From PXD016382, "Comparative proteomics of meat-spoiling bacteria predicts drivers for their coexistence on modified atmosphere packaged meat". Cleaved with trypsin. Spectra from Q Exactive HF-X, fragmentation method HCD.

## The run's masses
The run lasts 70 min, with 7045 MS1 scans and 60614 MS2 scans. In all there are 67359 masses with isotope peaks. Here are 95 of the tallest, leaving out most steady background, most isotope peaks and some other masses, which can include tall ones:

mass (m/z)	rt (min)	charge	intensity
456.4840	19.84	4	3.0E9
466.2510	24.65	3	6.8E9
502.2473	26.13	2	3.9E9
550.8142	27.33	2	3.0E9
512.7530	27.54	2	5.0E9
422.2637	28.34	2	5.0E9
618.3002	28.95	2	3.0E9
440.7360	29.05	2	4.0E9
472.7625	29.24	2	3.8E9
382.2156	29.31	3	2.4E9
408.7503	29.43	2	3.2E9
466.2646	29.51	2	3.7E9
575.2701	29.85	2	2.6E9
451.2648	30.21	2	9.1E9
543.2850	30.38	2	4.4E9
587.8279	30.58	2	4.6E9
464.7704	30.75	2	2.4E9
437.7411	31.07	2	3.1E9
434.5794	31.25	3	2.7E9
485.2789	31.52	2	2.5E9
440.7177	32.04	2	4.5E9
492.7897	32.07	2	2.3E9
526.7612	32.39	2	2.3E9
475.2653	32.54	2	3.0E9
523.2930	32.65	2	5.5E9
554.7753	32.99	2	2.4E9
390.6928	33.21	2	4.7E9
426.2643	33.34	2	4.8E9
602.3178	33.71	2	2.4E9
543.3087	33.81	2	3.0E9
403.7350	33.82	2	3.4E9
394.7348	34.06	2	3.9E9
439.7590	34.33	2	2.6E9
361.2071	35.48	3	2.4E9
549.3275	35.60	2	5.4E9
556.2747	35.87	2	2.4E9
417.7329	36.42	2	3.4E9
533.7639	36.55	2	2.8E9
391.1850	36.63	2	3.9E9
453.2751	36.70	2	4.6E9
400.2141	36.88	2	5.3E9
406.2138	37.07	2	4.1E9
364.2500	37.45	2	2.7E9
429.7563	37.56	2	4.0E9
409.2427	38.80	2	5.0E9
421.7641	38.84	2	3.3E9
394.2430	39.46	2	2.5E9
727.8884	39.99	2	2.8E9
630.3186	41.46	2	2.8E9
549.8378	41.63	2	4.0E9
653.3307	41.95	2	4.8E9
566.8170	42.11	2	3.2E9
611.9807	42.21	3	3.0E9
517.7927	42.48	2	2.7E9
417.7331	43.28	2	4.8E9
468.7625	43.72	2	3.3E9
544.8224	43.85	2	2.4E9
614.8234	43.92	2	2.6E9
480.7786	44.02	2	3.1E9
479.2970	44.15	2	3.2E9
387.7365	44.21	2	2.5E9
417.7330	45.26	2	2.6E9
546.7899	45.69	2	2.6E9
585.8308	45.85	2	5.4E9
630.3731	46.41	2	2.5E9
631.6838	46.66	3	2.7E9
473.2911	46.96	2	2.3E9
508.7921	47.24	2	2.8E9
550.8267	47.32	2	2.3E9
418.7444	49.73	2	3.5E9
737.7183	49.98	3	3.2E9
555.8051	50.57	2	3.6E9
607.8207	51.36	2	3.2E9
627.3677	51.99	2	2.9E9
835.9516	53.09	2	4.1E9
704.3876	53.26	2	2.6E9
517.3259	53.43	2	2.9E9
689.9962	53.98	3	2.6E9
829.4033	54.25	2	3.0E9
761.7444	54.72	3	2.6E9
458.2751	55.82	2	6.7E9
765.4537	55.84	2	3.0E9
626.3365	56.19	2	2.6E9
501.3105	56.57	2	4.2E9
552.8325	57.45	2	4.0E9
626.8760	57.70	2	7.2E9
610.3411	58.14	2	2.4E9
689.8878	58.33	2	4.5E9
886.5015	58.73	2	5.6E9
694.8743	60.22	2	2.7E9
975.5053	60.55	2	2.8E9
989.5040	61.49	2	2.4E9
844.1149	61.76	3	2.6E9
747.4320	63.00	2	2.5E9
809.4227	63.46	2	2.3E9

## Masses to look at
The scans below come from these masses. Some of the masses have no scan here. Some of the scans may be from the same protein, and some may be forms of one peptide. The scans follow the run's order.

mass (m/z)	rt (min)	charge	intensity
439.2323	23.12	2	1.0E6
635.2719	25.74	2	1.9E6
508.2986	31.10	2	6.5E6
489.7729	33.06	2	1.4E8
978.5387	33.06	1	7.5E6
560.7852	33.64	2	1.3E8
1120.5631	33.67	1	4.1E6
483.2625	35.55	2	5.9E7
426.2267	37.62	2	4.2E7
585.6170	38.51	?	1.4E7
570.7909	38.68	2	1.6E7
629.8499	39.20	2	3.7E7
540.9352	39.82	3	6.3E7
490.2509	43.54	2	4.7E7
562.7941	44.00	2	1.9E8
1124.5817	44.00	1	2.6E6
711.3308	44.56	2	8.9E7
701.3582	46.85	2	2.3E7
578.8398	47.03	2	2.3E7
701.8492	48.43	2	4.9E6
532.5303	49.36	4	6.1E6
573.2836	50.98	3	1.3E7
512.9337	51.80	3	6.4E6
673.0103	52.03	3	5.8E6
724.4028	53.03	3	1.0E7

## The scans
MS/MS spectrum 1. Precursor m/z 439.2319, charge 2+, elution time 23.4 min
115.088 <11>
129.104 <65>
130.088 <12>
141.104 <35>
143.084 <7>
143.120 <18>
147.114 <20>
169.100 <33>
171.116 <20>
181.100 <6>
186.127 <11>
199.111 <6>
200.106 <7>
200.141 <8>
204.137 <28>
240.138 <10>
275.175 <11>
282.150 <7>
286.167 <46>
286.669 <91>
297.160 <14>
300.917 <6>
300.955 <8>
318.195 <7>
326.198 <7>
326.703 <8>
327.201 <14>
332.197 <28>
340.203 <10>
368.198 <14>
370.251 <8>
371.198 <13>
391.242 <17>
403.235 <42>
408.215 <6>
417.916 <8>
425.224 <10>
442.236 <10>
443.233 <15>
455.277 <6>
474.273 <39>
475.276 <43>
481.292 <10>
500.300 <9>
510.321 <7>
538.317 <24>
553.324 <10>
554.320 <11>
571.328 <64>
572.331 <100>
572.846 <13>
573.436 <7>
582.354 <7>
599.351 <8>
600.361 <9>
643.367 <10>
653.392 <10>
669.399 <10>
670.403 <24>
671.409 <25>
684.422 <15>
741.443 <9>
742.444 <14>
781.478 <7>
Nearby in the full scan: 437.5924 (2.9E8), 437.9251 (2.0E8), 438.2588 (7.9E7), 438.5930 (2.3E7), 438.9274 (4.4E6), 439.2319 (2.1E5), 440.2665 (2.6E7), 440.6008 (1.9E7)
Labelled peaks: no ion series assigned
Rank 1: unassigned

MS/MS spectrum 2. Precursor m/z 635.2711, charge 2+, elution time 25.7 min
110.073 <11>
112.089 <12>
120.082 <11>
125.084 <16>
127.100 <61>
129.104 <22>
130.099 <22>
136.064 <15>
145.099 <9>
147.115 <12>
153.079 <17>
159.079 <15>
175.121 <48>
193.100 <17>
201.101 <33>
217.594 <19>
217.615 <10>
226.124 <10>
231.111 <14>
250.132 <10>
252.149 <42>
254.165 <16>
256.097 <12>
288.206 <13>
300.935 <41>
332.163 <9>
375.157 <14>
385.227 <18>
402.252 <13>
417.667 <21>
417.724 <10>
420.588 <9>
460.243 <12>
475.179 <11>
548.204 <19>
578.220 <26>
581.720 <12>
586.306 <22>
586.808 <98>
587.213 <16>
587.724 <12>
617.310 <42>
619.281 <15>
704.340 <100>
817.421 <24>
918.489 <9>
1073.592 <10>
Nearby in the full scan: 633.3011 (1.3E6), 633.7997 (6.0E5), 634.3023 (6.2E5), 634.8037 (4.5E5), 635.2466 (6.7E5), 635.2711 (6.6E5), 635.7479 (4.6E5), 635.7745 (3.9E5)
Labelled peaks: no ion series assigned
Rank 1: unidentified

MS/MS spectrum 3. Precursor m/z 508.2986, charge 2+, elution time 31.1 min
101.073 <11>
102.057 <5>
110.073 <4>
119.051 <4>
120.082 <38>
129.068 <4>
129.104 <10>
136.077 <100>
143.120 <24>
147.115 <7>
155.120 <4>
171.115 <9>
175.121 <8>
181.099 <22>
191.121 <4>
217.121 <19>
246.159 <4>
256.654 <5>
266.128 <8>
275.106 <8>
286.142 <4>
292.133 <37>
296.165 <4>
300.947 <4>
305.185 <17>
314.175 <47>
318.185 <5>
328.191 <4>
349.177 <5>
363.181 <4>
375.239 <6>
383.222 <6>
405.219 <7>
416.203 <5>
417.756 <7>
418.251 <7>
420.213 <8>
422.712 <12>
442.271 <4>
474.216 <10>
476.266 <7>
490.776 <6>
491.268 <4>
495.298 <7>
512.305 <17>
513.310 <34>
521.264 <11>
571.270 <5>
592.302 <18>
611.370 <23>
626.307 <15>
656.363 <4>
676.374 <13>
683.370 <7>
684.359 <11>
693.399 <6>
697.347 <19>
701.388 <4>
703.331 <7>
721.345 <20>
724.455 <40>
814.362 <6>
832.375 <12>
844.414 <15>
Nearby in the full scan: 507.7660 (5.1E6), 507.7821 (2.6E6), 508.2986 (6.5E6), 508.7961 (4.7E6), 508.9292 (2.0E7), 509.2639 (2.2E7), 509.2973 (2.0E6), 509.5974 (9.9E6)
Labelled peaks: 175.12 = y1; 375.24 = y3; 512.31 = y4; 256.65 = y4 2+; 611.37 = y5; 724.46 = y6; 292.13 = b2; 405.22 = b3; 417.76 = y7-H2O 2+; 418.25 = y7-NH3 2+; 275.11 = b2-NH3; 101.07 = Q immonium; 110.07 = H immonium; 136.08 = Y immonium
Rank 1: YQIVHTVR [0.90]
From: bis(5'-nucleosyl)-tetraphosphatase (symmetrical) (yqeK, A0A9Q3XVP4)
Probably co-isolated: KALEAYQEATDGTK/3 at m/z 508.93, with 147.12 = y1; 305.19 = y3; 420.21 = y4; 442.27 = b4; 513.31 = b5; 521.26 = y5; 592.30 = y6; 676.37 = b6; 721.35 = y7

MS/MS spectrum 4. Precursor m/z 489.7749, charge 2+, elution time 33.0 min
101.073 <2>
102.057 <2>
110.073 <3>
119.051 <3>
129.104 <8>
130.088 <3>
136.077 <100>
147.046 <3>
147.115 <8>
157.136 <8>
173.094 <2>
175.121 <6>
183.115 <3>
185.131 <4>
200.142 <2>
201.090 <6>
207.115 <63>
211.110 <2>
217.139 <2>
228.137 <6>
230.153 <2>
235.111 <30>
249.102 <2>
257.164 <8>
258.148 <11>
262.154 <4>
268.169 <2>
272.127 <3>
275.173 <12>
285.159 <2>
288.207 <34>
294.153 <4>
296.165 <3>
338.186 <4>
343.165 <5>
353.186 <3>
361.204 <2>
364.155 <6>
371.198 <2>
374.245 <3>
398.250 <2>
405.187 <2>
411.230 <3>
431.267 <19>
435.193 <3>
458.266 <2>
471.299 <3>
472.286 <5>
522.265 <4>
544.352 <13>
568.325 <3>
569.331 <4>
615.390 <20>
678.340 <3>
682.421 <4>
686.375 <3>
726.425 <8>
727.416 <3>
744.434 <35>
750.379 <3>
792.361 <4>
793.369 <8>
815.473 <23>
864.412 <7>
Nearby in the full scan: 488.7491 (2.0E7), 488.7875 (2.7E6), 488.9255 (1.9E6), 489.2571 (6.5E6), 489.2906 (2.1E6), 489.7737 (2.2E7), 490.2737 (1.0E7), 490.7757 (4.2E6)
Labelled peaks: 147.12 = y1; 275.17 = y2; 374.25 = y3; 431.27 = y4; 544.35 = y5; 615.39 = y6; 744.43 = y7; 815.47 = y8; 235.11 = b2; 364.16 = b3; 435.19 = b4; 129.10 = y1-H2O; 130.09 = y1-NH3; 257.16 = y2-H2O; 258.15 = y2-NH3; 726.43 = y7-H2O; 207.12 = a2; 157.14 = int AL-CO; 173.09 = int AE-CO; 185.13 = int AL; 200.14 = int VQ-CO; 201.09 = int AE; 228.14 = int VQ; 272.13 = int AEA; 285.16 = int GVQ; 371.20 = int EALG; 101.07 = Q immonium; 102.06 = E immonium; 136.08 = Y immonium
Rank 1: YAEALGVQK [0.99]
From: Protein RecA (recA, A0ABP2B5T2)

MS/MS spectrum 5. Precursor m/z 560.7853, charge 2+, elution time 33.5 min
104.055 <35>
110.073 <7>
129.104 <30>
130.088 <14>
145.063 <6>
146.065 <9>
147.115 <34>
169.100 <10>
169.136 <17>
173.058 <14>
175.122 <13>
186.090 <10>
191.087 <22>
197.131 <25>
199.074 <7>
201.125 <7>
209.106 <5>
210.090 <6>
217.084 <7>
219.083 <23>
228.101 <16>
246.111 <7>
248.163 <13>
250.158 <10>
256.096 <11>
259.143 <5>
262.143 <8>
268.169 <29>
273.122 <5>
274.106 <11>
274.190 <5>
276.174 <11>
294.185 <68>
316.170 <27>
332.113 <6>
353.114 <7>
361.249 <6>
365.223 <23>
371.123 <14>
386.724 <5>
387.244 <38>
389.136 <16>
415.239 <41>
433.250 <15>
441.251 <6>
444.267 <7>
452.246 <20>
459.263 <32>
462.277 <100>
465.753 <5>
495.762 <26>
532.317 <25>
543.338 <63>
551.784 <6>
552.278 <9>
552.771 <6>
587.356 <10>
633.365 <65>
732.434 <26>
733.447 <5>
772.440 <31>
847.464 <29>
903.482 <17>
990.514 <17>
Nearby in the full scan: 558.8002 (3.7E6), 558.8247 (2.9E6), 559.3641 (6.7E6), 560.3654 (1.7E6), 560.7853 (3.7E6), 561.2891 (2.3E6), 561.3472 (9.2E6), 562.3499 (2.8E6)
Labelled peaks: 147.12 = y1; 248.16 = y2; 361.25 = y3; 532.32 = y5; 633.37 = y6; 732.43 = y7; 847.46 = y8; 173.06 = b2; 274.11 = b3; 389.14 = b4; 129.10 = y1-H2O; 130.09 = y1-NH3; 465.75 = y9-H2O 2+; 256.10 = b3-H2O; 371.12 = b4-H2O; 145.06 = a2; 246.11 = a3; 551.78 = parent-H2O 2+; 273.12 = int TGN
Rank 1: DGTDVTGNLTK [0.99]
From: Protein RecA (recA, A0ABP2B5T2)

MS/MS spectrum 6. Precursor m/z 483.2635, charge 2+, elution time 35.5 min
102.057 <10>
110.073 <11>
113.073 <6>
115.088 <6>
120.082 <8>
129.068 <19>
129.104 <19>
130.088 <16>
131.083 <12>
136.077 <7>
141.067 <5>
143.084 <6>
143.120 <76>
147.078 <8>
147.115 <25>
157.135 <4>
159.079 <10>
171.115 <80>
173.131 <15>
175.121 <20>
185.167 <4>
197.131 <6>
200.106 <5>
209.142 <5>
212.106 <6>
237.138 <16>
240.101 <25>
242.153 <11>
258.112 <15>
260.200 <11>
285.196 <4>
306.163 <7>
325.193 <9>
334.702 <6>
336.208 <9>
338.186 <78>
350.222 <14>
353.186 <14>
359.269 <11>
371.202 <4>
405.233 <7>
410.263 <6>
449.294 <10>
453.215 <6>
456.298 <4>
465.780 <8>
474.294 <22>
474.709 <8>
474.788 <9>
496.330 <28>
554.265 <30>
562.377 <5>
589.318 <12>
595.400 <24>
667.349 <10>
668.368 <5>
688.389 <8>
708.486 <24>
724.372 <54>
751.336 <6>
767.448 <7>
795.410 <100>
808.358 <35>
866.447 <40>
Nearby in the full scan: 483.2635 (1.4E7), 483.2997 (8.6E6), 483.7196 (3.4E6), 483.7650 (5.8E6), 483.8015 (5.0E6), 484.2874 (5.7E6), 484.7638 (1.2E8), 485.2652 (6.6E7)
Labelled peaks: 175.12 = y1; 338.19 = y2; 453.22 = y3; 554.27 = y4; 667.35 = y5; 724.37 = y6; 795.41 = y7; 866.45 = y8; 171.12 = b2; 242.15 = b3; 143.12 = a2; 115.09 = int AA-CO; 129.07 = int AG; 143.08 = int AA; 200.11 = int AAG; 136.08 = Y immonium
Rank 1: VAAGLTDYR [0.99]
From: bis(5'-nucleosyl)-tetraphosphatase (symmetrical) (yqeK, A0A9Q3XVP4)

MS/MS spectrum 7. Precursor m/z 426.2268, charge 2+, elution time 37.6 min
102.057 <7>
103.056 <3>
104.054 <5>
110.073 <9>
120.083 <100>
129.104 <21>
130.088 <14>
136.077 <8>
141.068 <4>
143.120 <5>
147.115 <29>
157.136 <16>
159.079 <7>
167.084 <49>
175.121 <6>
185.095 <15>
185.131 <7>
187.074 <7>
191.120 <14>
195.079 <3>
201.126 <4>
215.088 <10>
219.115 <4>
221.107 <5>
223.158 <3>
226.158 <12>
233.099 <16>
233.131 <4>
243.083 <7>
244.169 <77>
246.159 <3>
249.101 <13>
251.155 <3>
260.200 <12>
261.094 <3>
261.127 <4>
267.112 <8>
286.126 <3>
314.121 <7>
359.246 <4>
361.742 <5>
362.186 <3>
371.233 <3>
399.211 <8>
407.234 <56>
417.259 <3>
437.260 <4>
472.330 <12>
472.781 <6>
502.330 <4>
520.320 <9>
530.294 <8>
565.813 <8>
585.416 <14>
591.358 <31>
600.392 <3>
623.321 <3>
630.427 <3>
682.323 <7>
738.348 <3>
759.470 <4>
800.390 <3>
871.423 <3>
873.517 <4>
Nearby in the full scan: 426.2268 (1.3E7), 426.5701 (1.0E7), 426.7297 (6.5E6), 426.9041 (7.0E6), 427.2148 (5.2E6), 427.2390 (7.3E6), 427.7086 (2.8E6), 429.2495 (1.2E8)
Labelled peaks: 147.12 = y1; 244.17 = y2; 407.23 = y3; 520.32 = y4; 591.36 = y5; 261.09 = b2; 129.10 = y1-H2O; 130.09 = y1-NH3; 226.16 = y2-H2O; 243.08 = b2-H2O; 314.12 = b3-H2O; 102.06 = a1; 233.10 = a2; 104.05 = M immonium; 136.08 = Y immonium
Rank 1: EMAIYPK [0.99]
From: bis(5'-nucleosyl)-tetraphosphatase (symmetrical) (yqeK, A0A9Q3XVP4)
Probably co-isolated: FADANEKLEIK/3 at m/z 426.57, with 219.12 = b2; 260.20 = y2; 502.33 = y4; 630.43 = y5; 759.47 = y6; 873.52 = y7

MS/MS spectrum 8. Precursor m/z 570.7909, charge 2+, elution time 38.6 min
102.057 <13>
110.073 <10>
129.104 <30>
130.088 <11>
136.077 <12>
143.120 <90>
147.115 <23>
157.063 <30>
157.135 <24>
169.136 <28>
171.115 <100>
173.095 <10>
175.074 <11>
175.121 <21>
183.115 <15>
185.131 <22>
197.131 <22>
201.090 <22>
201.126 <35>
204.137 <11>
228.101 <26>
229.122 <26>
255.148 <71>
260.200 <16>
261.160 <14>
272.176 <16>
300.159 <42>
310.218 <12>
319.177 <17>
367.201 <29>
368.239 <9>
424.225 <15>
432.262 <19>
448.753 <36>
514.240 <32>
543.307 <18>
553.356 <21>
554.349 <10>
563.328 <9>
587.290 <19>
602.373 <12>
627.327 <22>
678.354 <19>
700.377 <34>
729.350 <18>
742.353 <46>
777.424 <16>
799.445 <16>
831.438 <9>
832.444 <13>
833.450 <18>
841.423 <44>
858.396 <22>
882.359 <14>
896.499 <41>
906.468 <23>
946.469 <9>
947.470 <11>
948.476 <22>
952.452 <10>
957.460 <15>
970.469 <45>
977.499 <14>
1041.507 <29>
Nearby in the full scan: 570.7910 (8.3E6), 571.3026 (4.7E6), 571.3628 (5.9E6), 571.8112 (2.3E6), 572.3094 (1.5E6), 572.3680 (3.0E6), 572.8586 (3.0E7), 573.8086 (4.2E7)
Labelled peaks: 147.12 = y1; 204.14 = y2; 367.20 = y3; 514.24 = y4; 627.33 = y5; 742.35 = y6; 841.42 = y7; 970.47 = y8; 1041.51 = y9; 171.12 = b2; 300.16 = b3; 129.10 = y1-H2O; 130.09 = y1-NH3; 563.33 = y5-CH4SO; 678.35 = y6-CH4SO; 777.42 = y7-CH4SO; 906.47 = y8-CH4SO; 952.45 = y8-H2O; 143.12 = a2; 102.06 = E immonium; 136.08 = Y immonium
Rank 1: VAEVDIM(ox)YGK [0.99]
From: Protein RecA (recA, A0ABP2B5T2)

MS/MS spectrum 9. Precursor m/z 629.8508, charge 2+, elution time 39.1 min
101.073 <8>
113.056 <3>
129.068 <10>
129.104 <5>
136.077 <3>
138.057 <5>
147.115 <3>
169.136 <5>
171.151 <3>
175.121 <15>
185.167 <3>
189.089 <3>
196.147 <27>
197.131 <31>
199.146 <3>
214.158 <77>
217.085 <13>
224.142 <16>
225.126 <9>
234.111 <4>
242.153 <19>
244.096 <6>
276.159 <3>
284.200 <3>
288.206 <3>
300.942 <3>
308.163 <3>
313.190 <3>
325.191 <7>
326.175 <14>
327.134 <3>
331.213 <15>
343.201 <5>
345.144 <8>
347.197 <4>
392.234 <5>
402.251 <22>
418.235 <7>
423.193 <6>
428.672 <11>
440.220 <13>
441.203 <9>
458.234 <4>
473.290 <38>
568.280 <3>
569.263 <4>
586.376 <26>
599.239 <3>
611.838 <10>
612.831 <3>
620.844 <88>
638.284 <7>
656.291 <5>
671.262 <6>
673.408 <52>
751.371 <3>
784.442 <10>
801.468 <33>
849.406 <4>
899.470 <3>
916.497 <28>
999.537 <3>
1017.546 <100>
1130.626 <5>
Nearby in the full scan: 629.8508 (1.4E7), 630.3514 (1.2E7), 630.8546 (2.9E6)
Labelled peaks: 175.12 = y1; 331.21 = y3; 402.25 = y4; 473.29 = y5; 586.38 = y6; 673.41 = y7; 801.47 = y8; 916.50 = y9; 1017.55 = y10; 1130.63 = y11; 242.15 = b2; 343.20 = b3; 458.23 = b4; 784.44 = y8-NH3; 392.23 = y8-H2O 2+; 899.47 = y9-NH3; 999.54 = y10-H2O; 224.14 = b2-H2O; 225.13 = b2-NH3; 325.19 = b3-H2O; 326.18 = b3-NH3; 440.22 = b4-H2O; 441.20 = b4-NH3; 568.28 = b5-H2O; 569.26 = b5-NH3; 656.29 = b6-NH3; 101.07 = a1; 214.16 = a2; 620.84 = parent-H2O 2+; 129.07 = int AG; 189.09 = int TD-CO; 217.09 = int TD; 244.10 = int DQ; 313.19 = int LAAG; 327.13 = int TDQ-H2O; 345.14 = int TDQ
Rank 1: QITDQSLAAGVR [0.99]
From: bis(5'-nucleosyl)-tetraphosphatase (symmetrical) (yqeK, A0A9Q3XVP4)

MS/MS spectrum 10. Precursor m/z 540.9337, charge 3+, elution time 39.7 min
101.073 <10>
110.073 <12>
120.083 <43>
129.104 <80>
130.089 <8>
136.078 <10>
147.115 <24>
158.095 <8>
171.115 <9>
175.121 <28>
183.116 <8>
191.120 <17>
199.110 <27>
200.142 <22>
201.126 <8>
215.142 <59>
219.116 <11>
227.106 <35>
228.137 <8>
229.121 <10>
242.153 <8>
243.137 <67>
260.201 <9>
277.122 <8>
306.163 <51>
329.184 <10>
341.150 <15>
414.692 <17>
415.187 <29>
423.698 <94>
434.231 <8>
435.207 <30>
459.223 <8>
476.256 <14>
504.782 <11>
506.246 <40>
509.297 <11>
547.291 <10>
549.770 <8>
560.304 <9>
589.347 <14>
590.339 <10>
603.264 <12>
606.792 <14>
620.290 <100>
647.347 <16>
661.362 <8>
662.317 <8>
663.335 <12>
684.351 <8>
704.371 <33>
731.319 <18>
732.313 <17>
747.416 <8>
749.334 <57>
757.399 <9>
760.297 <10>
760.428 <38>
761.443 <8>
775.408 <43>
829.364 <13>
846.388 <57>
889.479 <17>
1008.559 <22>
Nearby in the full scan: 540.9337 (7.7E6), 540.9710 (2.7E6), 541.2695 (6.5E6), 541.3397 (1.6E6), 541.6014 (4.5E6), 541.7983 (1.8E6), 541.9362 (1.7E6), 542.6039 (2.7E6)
Labelled peaks: 175.12 = y1; 306.16 = y2; 435.21 = y3; 506.25 = y4; 620.29 = y5; 749.33 = y6; 846.39 = y7; 423.70 = y7 2+; 200.14 = b2; 329.18 = b3; 476.26 = b4; 589.35 = b5; 704.37 = b6; 775.41 = b7; 158.10 = y1-NH3; 603.26 = y5-NH3; 731.32 = y6-H2O; 732.31 = y6-NH3; 829.36 = y7-NH3; 414.69 = y7-H2O 2+; 415.19 = y7-NH3 2+; 183.12 = b2-NH3; 757.40 = b7-H2O; 549.77 = b10-NH3 2+; 747.42 = a7; 199.11 = int PE-CO; 201.13 = int LD-CO; 227.11 = int PE; 229.12 = int LD; 277.12 = int EF; 341.15 = int PEN; 120.08 = F immonium
Rank 1: AKEFLDAPENAEMR [0.99]
From: Protein RecA (recA, A0ABP2B5T2)

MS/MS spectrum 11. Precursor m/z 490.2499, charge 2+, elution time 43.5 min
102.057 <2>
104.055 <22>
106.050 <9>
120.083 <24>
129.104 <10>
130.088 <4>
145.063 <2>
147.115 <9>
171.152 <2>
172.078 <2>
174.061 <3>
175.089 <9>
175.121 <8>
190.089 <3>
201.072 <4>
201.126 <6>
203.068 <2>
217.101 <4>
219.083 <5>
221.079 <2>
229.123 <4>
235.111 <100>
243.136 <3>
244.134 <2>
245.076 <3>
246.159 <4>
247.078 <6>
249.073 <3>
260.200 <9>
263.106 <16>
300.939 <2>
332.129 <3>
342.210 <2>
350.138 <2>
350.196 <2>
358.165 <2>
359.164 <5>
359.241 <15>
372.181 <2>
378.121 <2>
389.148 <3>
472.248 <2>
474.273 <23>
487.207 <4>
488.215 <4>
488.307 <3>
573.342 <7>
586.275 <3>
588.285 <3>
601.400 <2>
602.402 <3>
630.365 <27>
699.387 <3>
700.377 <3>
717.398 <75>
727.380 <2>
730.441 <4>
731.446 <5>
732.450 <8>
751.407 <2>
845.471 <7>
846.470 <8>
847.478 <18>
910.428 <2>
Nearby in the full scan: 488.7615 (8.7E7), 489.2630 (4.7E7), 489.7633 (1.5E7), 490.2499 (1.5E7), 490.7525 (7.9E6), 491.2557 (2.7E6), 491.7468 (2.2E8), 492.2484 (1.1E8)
Labelled peaks: 175.12 = y1; 246.16 = y2; 359.24 = y3; 474.27 = y4; 573.34 = y5; 630.37 = y6; 717.40 = y7; 263.11 = b2; 350.14 = b3; 699.39 = y7-H2O; 700.38 = y7-NH3; 350.20 = y7-H2O 2+; 332.13 = b3-H2O; 389.15 = b4-H2O; 488.22 = b5-H2O; 235.11 = a2; 145.06 = int SG; 201.13 = int DI-CO; 229.12 = int DI; 244.13 = int SGV; 120.08 = F immonium
Rank 1: DFSGVDIAR [0.90]
From: bis(5'-nucleosyl)-tetraphosphatase (symmetrical) (yqeK, A0A9Q3XVP4)

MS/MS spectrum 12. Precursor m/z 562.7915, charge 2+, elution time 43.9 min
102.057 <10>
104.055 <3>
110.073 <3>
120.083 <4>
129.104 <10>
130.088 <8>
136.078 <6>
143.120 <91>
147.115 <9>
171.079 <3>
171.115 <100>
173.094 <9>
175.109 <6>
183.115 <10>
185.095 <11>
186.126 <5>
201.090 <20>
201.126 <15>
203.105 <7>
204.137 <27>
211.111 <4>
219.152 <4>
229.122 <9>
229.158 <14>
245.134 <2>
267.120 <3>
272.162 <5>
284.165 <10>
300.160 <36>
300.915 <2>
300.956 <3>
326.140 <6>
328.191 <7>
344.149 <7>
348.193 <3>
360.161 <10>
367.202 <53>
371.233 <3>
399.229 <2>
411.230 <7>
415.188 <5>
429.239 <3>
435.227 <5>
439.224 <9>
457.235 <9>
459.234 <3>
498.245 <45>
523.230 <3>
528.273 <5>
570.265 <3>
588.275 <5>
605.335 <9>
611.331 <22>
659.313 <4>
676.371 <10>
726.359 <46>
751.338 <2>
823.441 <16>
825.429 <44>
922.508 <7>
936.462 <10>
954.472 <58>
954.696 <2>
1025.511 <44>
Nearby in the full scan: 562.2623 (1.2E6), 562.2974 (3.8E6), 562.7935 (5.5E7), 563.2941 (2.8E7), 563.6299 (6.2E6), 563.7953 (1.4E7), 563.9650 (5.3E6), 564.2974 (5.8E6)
Relative to scan 8, the neutral mass is about 16.00 Da lighter. Shared peaks include that scan's b2, b3, y1, y2 and y3. Shifted by that mass: scan 8's y4 to 498.25, y5 to 611.33, y6 to 726.36, y7 to 825.43, y8 to 954.47.
Labelled peaks: 147.12 = y1; 204.14 = y2; 367.20 = y3; 498.25 = y4; 611.33 = y5; 726.36 = y6; 825.43 = y7; 954.47 = y8; 1025.51 = y9; 171.12 = b2; 300.16 = b3; 399.23 = b4; 129.10 = y1-H2O; 130.09 = y1-NH3; 186.13 = y2-H2O; 936.46 = y8-H2O; 143.12 = a2; 272.16 = a3; 371.23 = a4; 173.09 = int AE-CO; 201.09 = int AE; 201.13 = int EV-CO; 211.11 = int EV-H2O; 229.12 = int EV; 245.13 = int IM; 326.14 = int EVD-H2O; 328.19 = int VDI; 344.15 = int EVD; 360.16 = int DIM; 415.19 = int AEVD; 457.24 = int EVDI; 459.23 = int VDIM; 523.23 = int DIMY; 102.06 = E immonium; 104.06 = M immonium; 136.08 = Y immonium
Rank 1: VAEVDIMYGK [0.99]
From: Protein RecA (recA, A0ABP2B5T2)

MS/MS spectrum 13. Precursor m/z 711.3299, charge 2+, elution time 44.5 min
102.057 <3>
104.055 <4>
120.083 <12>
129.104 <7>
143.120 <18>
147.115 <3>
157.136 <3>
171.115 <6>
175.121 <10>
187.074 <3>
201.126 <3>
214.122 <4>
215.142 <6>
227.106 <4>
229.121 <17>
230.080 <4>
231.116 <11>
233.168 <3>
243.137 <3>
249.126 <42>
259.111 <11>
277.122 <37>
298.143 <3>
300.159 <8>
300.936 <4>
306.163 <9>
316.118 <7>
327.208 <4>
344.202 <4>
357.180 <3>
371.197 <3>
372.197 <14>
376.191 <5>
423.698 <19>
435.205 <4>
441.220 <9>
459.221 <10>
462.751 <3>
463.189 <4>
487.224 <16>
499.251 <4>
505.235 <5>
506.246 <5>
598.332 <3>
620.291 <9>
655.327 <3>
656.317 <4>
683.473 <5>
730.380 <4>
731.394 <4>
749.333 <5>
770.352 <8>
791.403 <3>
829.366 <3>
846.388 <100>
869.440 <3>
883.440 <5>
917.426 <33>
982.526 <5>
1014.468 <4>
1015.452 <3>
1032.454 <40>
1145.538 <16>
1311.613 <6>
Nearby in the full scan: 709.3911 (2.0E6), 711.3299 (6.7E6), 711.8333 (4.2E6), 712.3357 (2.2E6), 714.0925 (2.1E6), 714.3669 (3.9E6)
Compared with scan 10, the neutral mass is about 199.13 Da lighter. Shared peaks include scan 10's y1, y2, y3, y4, y5, y6, y7 and y7 2+. Moved by the same mass: that scan's b4 to 277.12 (b2 here), b6 to 505.24 (b4 here).
Labelled peaks: 175.12 = y1; 306.16 = y2; 435.21 = y3; 506.25 = y4; 620.29 = y5; 749.33 = y6; 846.39 = y7; 423.70 = y7 2+; 917.43 = y8; 459.22 = y8 2+; 1032.45 = y9; 1145.54 = y10; 277.12 = b2; 505.24 = b4; 829.37 = y7-NH3; 259.11 = b2-H2O; 372.20 = b3-H2O; 487.22 = b4-H2O; 102.06 = a1; 249.13 = a2; 187.07 = int DA; 201.13 = int LD-CO; 227.11 = int PE; 229.12 = int LD; 298.14 = int APE; 300.16 = int LDA; 376.19 = int FLD; 104.06 = M immonium; 120.08 = F immonium
Rank 1: EFLDAPENAEMR [0.99]
From: Protein RecA (recA, A0ABP2B5T2)

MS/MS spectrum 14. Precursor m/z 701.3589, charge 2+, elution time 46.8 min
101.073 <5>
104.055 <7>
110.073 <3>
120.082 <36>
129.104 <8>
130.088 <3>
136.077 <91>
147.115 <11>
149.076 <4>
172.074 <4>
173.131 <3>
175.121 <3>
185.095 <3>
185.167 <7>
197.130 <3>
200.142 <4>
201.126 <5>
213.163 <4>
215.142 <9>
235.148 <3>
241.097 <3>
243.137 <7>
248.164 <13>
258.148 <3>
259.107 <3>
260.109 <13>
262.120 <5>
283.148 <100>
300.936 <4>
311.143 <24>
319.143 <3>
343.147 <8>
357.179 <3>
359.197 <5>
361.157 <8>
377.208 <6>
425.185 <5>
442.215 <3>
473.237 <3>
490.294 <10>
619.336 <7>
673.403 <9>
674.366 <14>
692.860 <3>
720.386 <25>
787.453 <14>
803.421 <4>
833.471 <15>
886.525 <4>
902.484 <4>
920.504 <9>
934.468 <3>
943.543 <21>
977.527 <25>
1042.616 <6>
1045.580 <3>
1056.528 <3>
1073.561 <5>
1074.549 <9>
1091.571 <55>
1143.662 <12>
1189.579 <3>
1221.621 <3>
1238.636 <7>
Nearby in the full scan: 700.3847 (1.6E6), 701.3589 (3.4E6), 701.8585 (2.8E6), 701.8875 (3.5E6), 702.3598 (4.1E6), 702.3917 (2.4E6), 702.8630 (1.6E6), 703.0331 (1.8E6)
Labelled peaks: 147.12 = y1; 248.16 = y2; 377.21 = y3; 490.29 = y4; 619.34 = y5; 720.39 = y6; 833.47 = y7; 920.50 = y8; 977.53 = y9; 1091.57 = y10; 1238.64 = y11; 311.14 = b2; 425.19 = b3; 129.10 = y1-H2O; 130.09 = y1-NH3; 359.20 = y3-H2O; 1073.56 = y10-H2O; 1074.55 = y10-NH3; 1221.62 = y11-NH3; 283.15 = a2; 172.07 = int NG; 173.13 = int SI-CO; 197.13 = int IT-H2O; 201.13 = int SI; 215.14 = int IT; 241.10 = int NGS-H2O; 243.14 = int EL; 258.15 = int GSI; 259.11 = int NGS; 262.12 = int FN; 319.14 = int FNG; 120.08 = F immonium; 136.08 = Y immonium
Rank 1: YFNGSITELETK [0.99]
From: bis(5'-nucleosyl)-tetraphosphatase (symmetrical) (yqeK, A0A9Q3XVP4)
Probably co-isolated: MQTVGVIGTGNIGR/2 at m/z 701.89, with 175.12 = y1; 260.11 = b2; 361.16 = b3; 674.37 = y7; 787.45 = y8; 886.53 = y9; 943.54 = y10; 1042.62 = y11; 1143.66 = y12

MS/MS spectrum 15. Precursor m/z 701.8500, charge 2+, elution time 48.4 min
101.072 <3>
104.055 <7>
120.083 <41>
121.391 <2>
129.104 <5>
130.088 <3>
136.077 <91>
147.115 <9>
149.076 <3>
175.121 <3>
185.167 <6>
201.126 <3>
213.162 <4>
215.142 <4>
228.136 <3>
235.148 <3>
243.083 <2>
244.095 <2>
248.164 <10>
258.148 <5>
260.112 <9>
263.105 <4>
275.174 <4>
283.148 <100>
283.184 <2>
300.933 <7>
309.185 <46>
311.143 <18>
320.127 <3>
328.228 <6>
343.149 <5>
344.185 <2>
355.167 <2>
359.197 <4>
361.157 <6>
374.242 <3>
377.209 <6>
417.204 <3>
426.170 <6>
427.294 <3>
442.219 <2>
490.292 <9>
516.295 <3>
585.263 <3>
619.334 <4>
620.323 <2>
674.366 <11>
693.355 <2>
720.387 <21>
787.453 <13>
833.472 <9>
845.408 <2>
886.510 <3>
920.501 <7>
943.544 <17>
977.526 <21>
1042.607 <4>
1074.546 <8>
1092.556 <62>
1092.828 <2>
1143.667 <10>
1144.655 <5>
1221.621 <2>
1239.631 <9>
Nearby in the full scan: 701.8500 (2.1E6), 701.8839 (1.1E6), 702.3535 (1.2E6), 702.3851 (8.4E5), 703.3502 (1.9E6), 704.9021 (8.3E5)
Relative to scan 14, this peptide measures about 0.98 Da heavier. Recurring here: that scan's y2, y3, y4, y5, y6, y7, y8 and y9. Shifted by that mass: scan 14's b3 to 426.17, y10 to 1092.56, y11 to 1239.63.
Labelled peaks: 147.12 = y1; 248.16 = y2; 377.21 = y3; 490.29 = y4; 619.33 = y5; 720.39 = y6; 833.47 = y7; 920.50 = y8; 977.53 = y9; 1092.56 = y10; 1239.63 = y11; 620.32 = y11 2+; 311.14 = b2; 426.17 = b3; 129.10 = y1-H2O; 130.09 = y1-NH3; 359.20 = y3-H2O; 1074.55 = y10-H2O; 1221.62 = y11-H2O; 283.15 = a2; 201.13 = int SI; 215.14 = int IT; 258.15 = int GSI; 263.11 = int FN(deam); 320.13 = int FN(deam)G; 344.19 = int ITE; 120.08 = F immonium; 136.08 = Y immonium
Rank 1: YFN(deam)GSITELETK [0.99]
From: bis(5'-nucleosyl)-tetraphosphatase (symmetrical) (yqeK, A0A9Q3XVP4)

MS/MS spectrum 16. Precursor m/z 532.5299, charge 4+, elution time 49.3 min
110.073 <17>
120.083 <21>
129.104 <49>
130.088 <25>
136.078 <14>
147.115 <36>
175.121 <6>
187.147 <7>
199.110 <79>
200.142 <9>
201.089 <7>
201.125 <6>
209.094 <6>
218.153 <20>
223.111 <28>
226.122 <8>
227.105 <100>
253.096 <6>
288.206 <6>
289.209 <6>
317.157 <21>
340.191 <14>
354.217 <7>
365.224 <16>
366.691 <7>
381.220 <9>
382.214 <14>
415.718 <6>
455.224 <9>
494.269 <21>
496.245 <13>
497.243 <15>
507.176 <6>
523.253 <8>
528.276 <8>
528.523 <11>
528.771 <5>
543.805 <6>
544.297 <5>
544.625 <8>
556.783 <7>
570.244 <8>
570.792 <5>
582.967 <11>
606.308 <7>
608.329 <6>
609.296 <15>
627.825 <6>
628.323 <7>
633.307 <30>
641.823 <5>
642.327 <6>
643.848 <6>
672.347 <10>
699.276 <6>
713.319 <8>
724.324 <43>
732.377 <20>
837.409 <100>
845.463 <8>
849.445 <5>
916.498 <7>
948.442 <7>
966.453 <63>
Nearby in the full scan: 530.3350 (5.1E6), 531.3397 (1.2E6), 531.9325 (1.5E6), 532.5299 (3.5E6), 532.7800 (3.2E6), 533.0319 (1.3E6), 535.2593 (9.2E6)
Labelled peaks: 147.12 = y1; 218.15 = y2; 381.22 = y3; 496.25 = y4; 633.31 = y5; 317.16 = y5 2+; 732.38 = y6; 366.69 = y6 2+; 845.46 = y7; 916.50 = y8; 494.27 = y9 2+; 543.81 = y10 2+; 608.33 = y11 2+; 643.85 = y12 2+; 544.30 = y15 3+; 226.12 = b2; 382.21 = b4; 497.24 = b5; 713.32 = b7; 570.79 = b11 2+; 606.31 = b12 2+; 641.82 = b13 2+; 544.63 = b16 3+; 582.97 = b17 3+; 129.10 = y1-H2O; 130.09 = y1-NH3; 200.14 = y2-H2O; 201.13 = y2-NH3; 209.09 = b2-NH3; 354.22 = a4; 528.28 = parent-NH3 4+; 110.07 = H immonium; 136.08 = Y immonium; 528.52 = parent-NH3 4+ 13C; 528.77 = parent-NH3 4+ 13C2; 642.33 = b13 2+ 13C
Rank 1: KN(-nh3)GVDTDKAEVAALVHDYAK [0.75] / none of these [0.25]
From: bis(5'-nucleosyl)-tetraphosphatase (symmetrical) (yqeK, A0A9Q3XVP4), if the peptide is right

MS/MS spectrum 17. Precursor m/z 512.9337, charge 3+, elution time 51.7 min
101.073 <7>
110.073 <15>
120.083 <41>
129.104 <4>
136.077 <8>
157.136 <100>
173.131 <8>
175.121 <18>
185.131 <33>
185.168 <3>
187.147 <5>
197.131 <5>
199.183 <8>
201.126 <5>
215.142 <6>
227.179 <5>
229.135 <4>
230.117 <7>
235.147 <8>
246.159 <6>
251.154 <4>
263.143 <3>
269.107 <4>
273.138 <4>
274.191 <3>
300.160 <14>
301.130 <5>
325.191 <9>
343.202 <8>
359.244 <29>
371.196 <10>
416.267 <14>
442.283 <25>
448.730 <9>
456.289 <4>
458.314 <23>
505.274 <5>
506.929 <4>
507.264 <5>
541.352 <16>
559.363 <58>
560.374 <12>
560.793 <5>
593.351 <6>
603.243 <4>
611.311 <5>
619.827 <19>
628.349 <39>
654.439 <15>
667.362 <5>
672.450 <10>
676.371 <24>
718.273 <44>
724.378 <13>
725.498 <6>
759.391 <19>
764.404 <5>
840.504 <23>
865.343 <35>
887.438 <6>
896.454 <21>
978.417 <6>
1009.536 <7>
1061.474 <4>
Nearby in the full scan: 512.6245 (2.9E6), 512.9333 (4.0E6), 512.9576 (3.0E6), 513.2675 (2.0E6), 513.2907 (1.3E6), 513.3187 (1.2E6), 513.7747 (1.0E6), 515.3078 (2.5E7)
Labelled peaks: 175.12 = y1; 246.16 = y2; 359.24 = y3; 458.31 = y4; 559.36 = y5; 672.45 = y6; 603.24 = b5; 718.27 = b6; 865.34 = b7; 229.14 = y2-NH3; 541.35 = y5-H2O; 654.44 = y6-H2O; 1061.47 = b9-H2O; 506.93 = parent-H2O 3+; 120.08 = F immonium; 507.26 = parent-H2O 3+ 13C
Rank 1: ERSDDDFLTVIAR [0.99]
From: bis(5'-nucleosyl)-tetraphosphatase (symmetrical) (yqeK, A0A9Q3XVP4)
Probably co-isolated: AILTQLHMPDLQR/3 at m/z 512.62, with 185.13 = b2; 416.27 = y3; 628.35 = y5; 759.39 = y6; 896.45 = y7; 1009.54 = y8

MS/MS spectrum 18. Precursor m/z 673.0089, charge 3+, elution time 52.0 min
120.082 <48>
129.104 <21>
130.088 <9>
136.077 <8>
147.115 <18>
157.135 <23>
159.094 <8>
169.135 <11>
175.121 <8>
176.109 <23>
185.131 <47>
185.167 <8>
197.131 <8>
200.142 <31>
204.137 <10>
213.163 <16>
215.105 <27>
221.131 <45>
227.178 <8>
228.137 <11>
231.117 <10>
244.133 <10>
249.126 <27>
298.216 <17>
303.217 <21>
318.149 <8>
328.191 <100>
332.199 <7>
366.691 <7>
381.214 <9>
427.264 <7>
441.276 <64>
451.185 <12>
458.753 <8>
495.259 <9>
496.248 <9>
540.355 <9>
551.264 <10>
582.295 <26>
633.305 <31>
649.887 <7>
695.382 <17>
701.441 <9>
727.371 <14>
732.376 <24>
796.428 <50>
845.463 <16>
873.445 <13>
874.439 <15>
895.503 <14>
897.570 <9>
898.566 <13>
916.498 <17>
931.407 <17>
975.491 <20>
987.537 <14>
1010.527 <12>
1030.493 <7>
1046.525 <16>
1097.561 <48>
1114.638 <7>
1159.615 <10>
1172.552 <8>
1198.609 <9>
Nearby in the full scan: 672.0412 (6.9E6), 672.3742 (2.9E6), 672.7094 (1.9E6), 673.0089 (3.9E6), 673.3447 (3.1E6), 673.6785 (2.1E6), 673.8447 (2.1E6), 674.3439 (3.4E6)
Labelled peaks: 147.12 = y1; 381.21 = y3; 496.25 = y4; 633.31 = y5; 732.38 = y6; 366.69 = y6 2+; 845.46 = y7; 916.50 = y8; 458.75 = y8 2+; 987.54 = y9; 873.45 = y16 2+; 931.41 = b9; 1030.49 = b10; 551.26 = b11 2+; 1172.55 = b12; 129.10 = y1-H2O; 130.09 = y1-NH3; 200.14 = y2-H2O; 1198.61 = y11-NH3; 244.13 = a3; 136.08 = Y immonium
Rank 1: N(deam)GVDTDKAEVAALVHDYAK [0.95]
From: bis(5'-nucleosyl)-tetraphosphatase (symmetrical) (yqeK, A0A9Q3XVP4)

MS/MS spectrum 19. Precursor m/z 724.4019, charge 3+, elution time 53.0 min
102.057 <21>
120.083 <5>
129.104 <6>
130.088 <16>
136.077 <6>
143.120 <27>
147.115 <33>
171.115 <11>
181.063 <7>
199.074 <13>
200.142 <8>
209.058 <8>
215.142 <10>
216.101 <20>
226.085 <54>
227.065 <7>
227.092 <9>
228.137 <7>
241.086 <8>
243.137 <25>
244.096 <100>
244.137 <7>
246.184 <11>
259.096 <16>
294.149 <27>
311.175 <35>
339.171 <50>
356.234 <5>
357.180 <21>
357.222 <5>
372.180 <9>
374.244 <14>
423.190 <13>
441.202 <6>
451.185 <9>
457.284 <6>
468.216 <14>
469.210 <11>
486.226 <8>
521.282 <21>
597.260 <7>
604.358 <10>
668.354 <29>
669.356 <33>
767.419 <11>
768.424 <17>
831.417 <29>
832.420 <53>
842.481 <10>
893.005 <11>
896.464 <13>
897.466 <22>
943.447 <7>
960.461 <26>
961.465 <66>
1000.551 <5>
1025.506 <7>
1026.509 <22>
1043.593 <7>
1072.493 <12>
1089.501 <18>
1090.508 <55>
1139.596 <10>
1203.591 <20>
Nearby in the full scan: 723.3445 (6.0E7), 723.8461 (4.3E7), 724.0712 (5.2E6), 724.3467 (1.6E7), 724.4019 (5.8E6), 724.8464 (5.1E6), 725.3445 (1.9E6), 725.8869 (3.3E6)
Labelled peaks: 147.12 = y1; 1043.59 = y9; 842.48 = y15 2+; 893.01 = y16 2+; 1000.55 = y18 2+; 171.12 = b2; 129.10 = y1-H2O; 130.09 = y1-NH3; 200.14 = y3-NH3 2+; 143.12 = a2; 102.06 = E immonium
Rank 1: GISQTGEILDLGAEQEIIRK at M+1 [0.55] / none of these [0.45]
From: Protein RecA (recA, A0ABP2B5T2), if the peptide is right

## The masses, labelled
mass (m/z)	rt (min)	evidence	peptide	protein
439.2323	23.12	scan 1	unassigned	-
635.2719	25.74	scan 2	unassigned	-
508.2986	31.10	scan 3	YQIVHTVR	yqeK
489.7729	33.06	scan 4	YAEALGVQK	recA
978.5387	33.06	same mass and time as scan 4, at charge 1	YAEALGVQK	recA
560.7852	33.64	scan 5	DGTDVTGNLTK	recA
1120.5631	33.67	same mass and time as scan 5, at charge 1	DGTDVTGNLTK	recA
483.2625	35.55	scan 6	VAAGLTDYR	yqeK
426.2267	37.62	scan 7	EMAIYPK	yqeK
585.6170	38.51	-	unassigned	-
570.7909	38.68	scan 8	VAEVDIM(ox)YGK	recA
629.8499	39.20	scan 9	QITDQSLAAGVR	yqeK
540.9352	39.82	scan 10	AKEFLDAPENAEMR	recA
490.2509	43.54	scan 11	DFSGVDIAR	yqeK
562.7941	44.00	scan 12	VAEVDIMYGK	recA
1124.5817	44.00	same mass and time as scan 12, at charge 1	VAEVDIMYGK	recA
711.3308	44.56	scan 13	EFLDAPENAEMR	recA
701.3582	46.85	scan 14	YFNGSITELETK	yqeK
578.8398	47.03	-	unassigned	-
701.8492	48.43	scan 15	YFN(deam)GSITELETK	yqeK
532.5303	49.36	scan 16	KN(-nh3)GVDTDKAEVAALVHDYAK (uncertain)	yqeK, if the peptide is right
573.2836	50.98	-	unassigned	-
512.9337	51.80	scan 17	ERSDDDFLTVIAR	yqeK
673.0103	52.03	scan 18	N(deam)GVDTDKAEVAALVHDYAK	yqeK
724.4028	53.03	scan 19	GISQTGEILDLGAEQEIIRK at M+1 (uncertain)	recA, if the peptide is right

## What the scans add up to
- Scans 3, 6, 7, 9, 11, 14, 15, 17 and 18: 8 peptides of bis(5'-nucleosyl)-tetraphosphatase (symmetrical) (yqeK, A0A9Q3XVP4). These scans cover residues 4-24, 42-73, 141-169 and 175-181 of its 193 residues. Scan 16 may belong here too.
- Scans 4, 5, 8, 10, 12 and 13: 5 peptides of Protein RecA (recA, A0ABP2B5T2). These scans cover residues 116-124, 246-256, 270-279 and 318-331 of its 381 residues. Scan 19 may belong here too.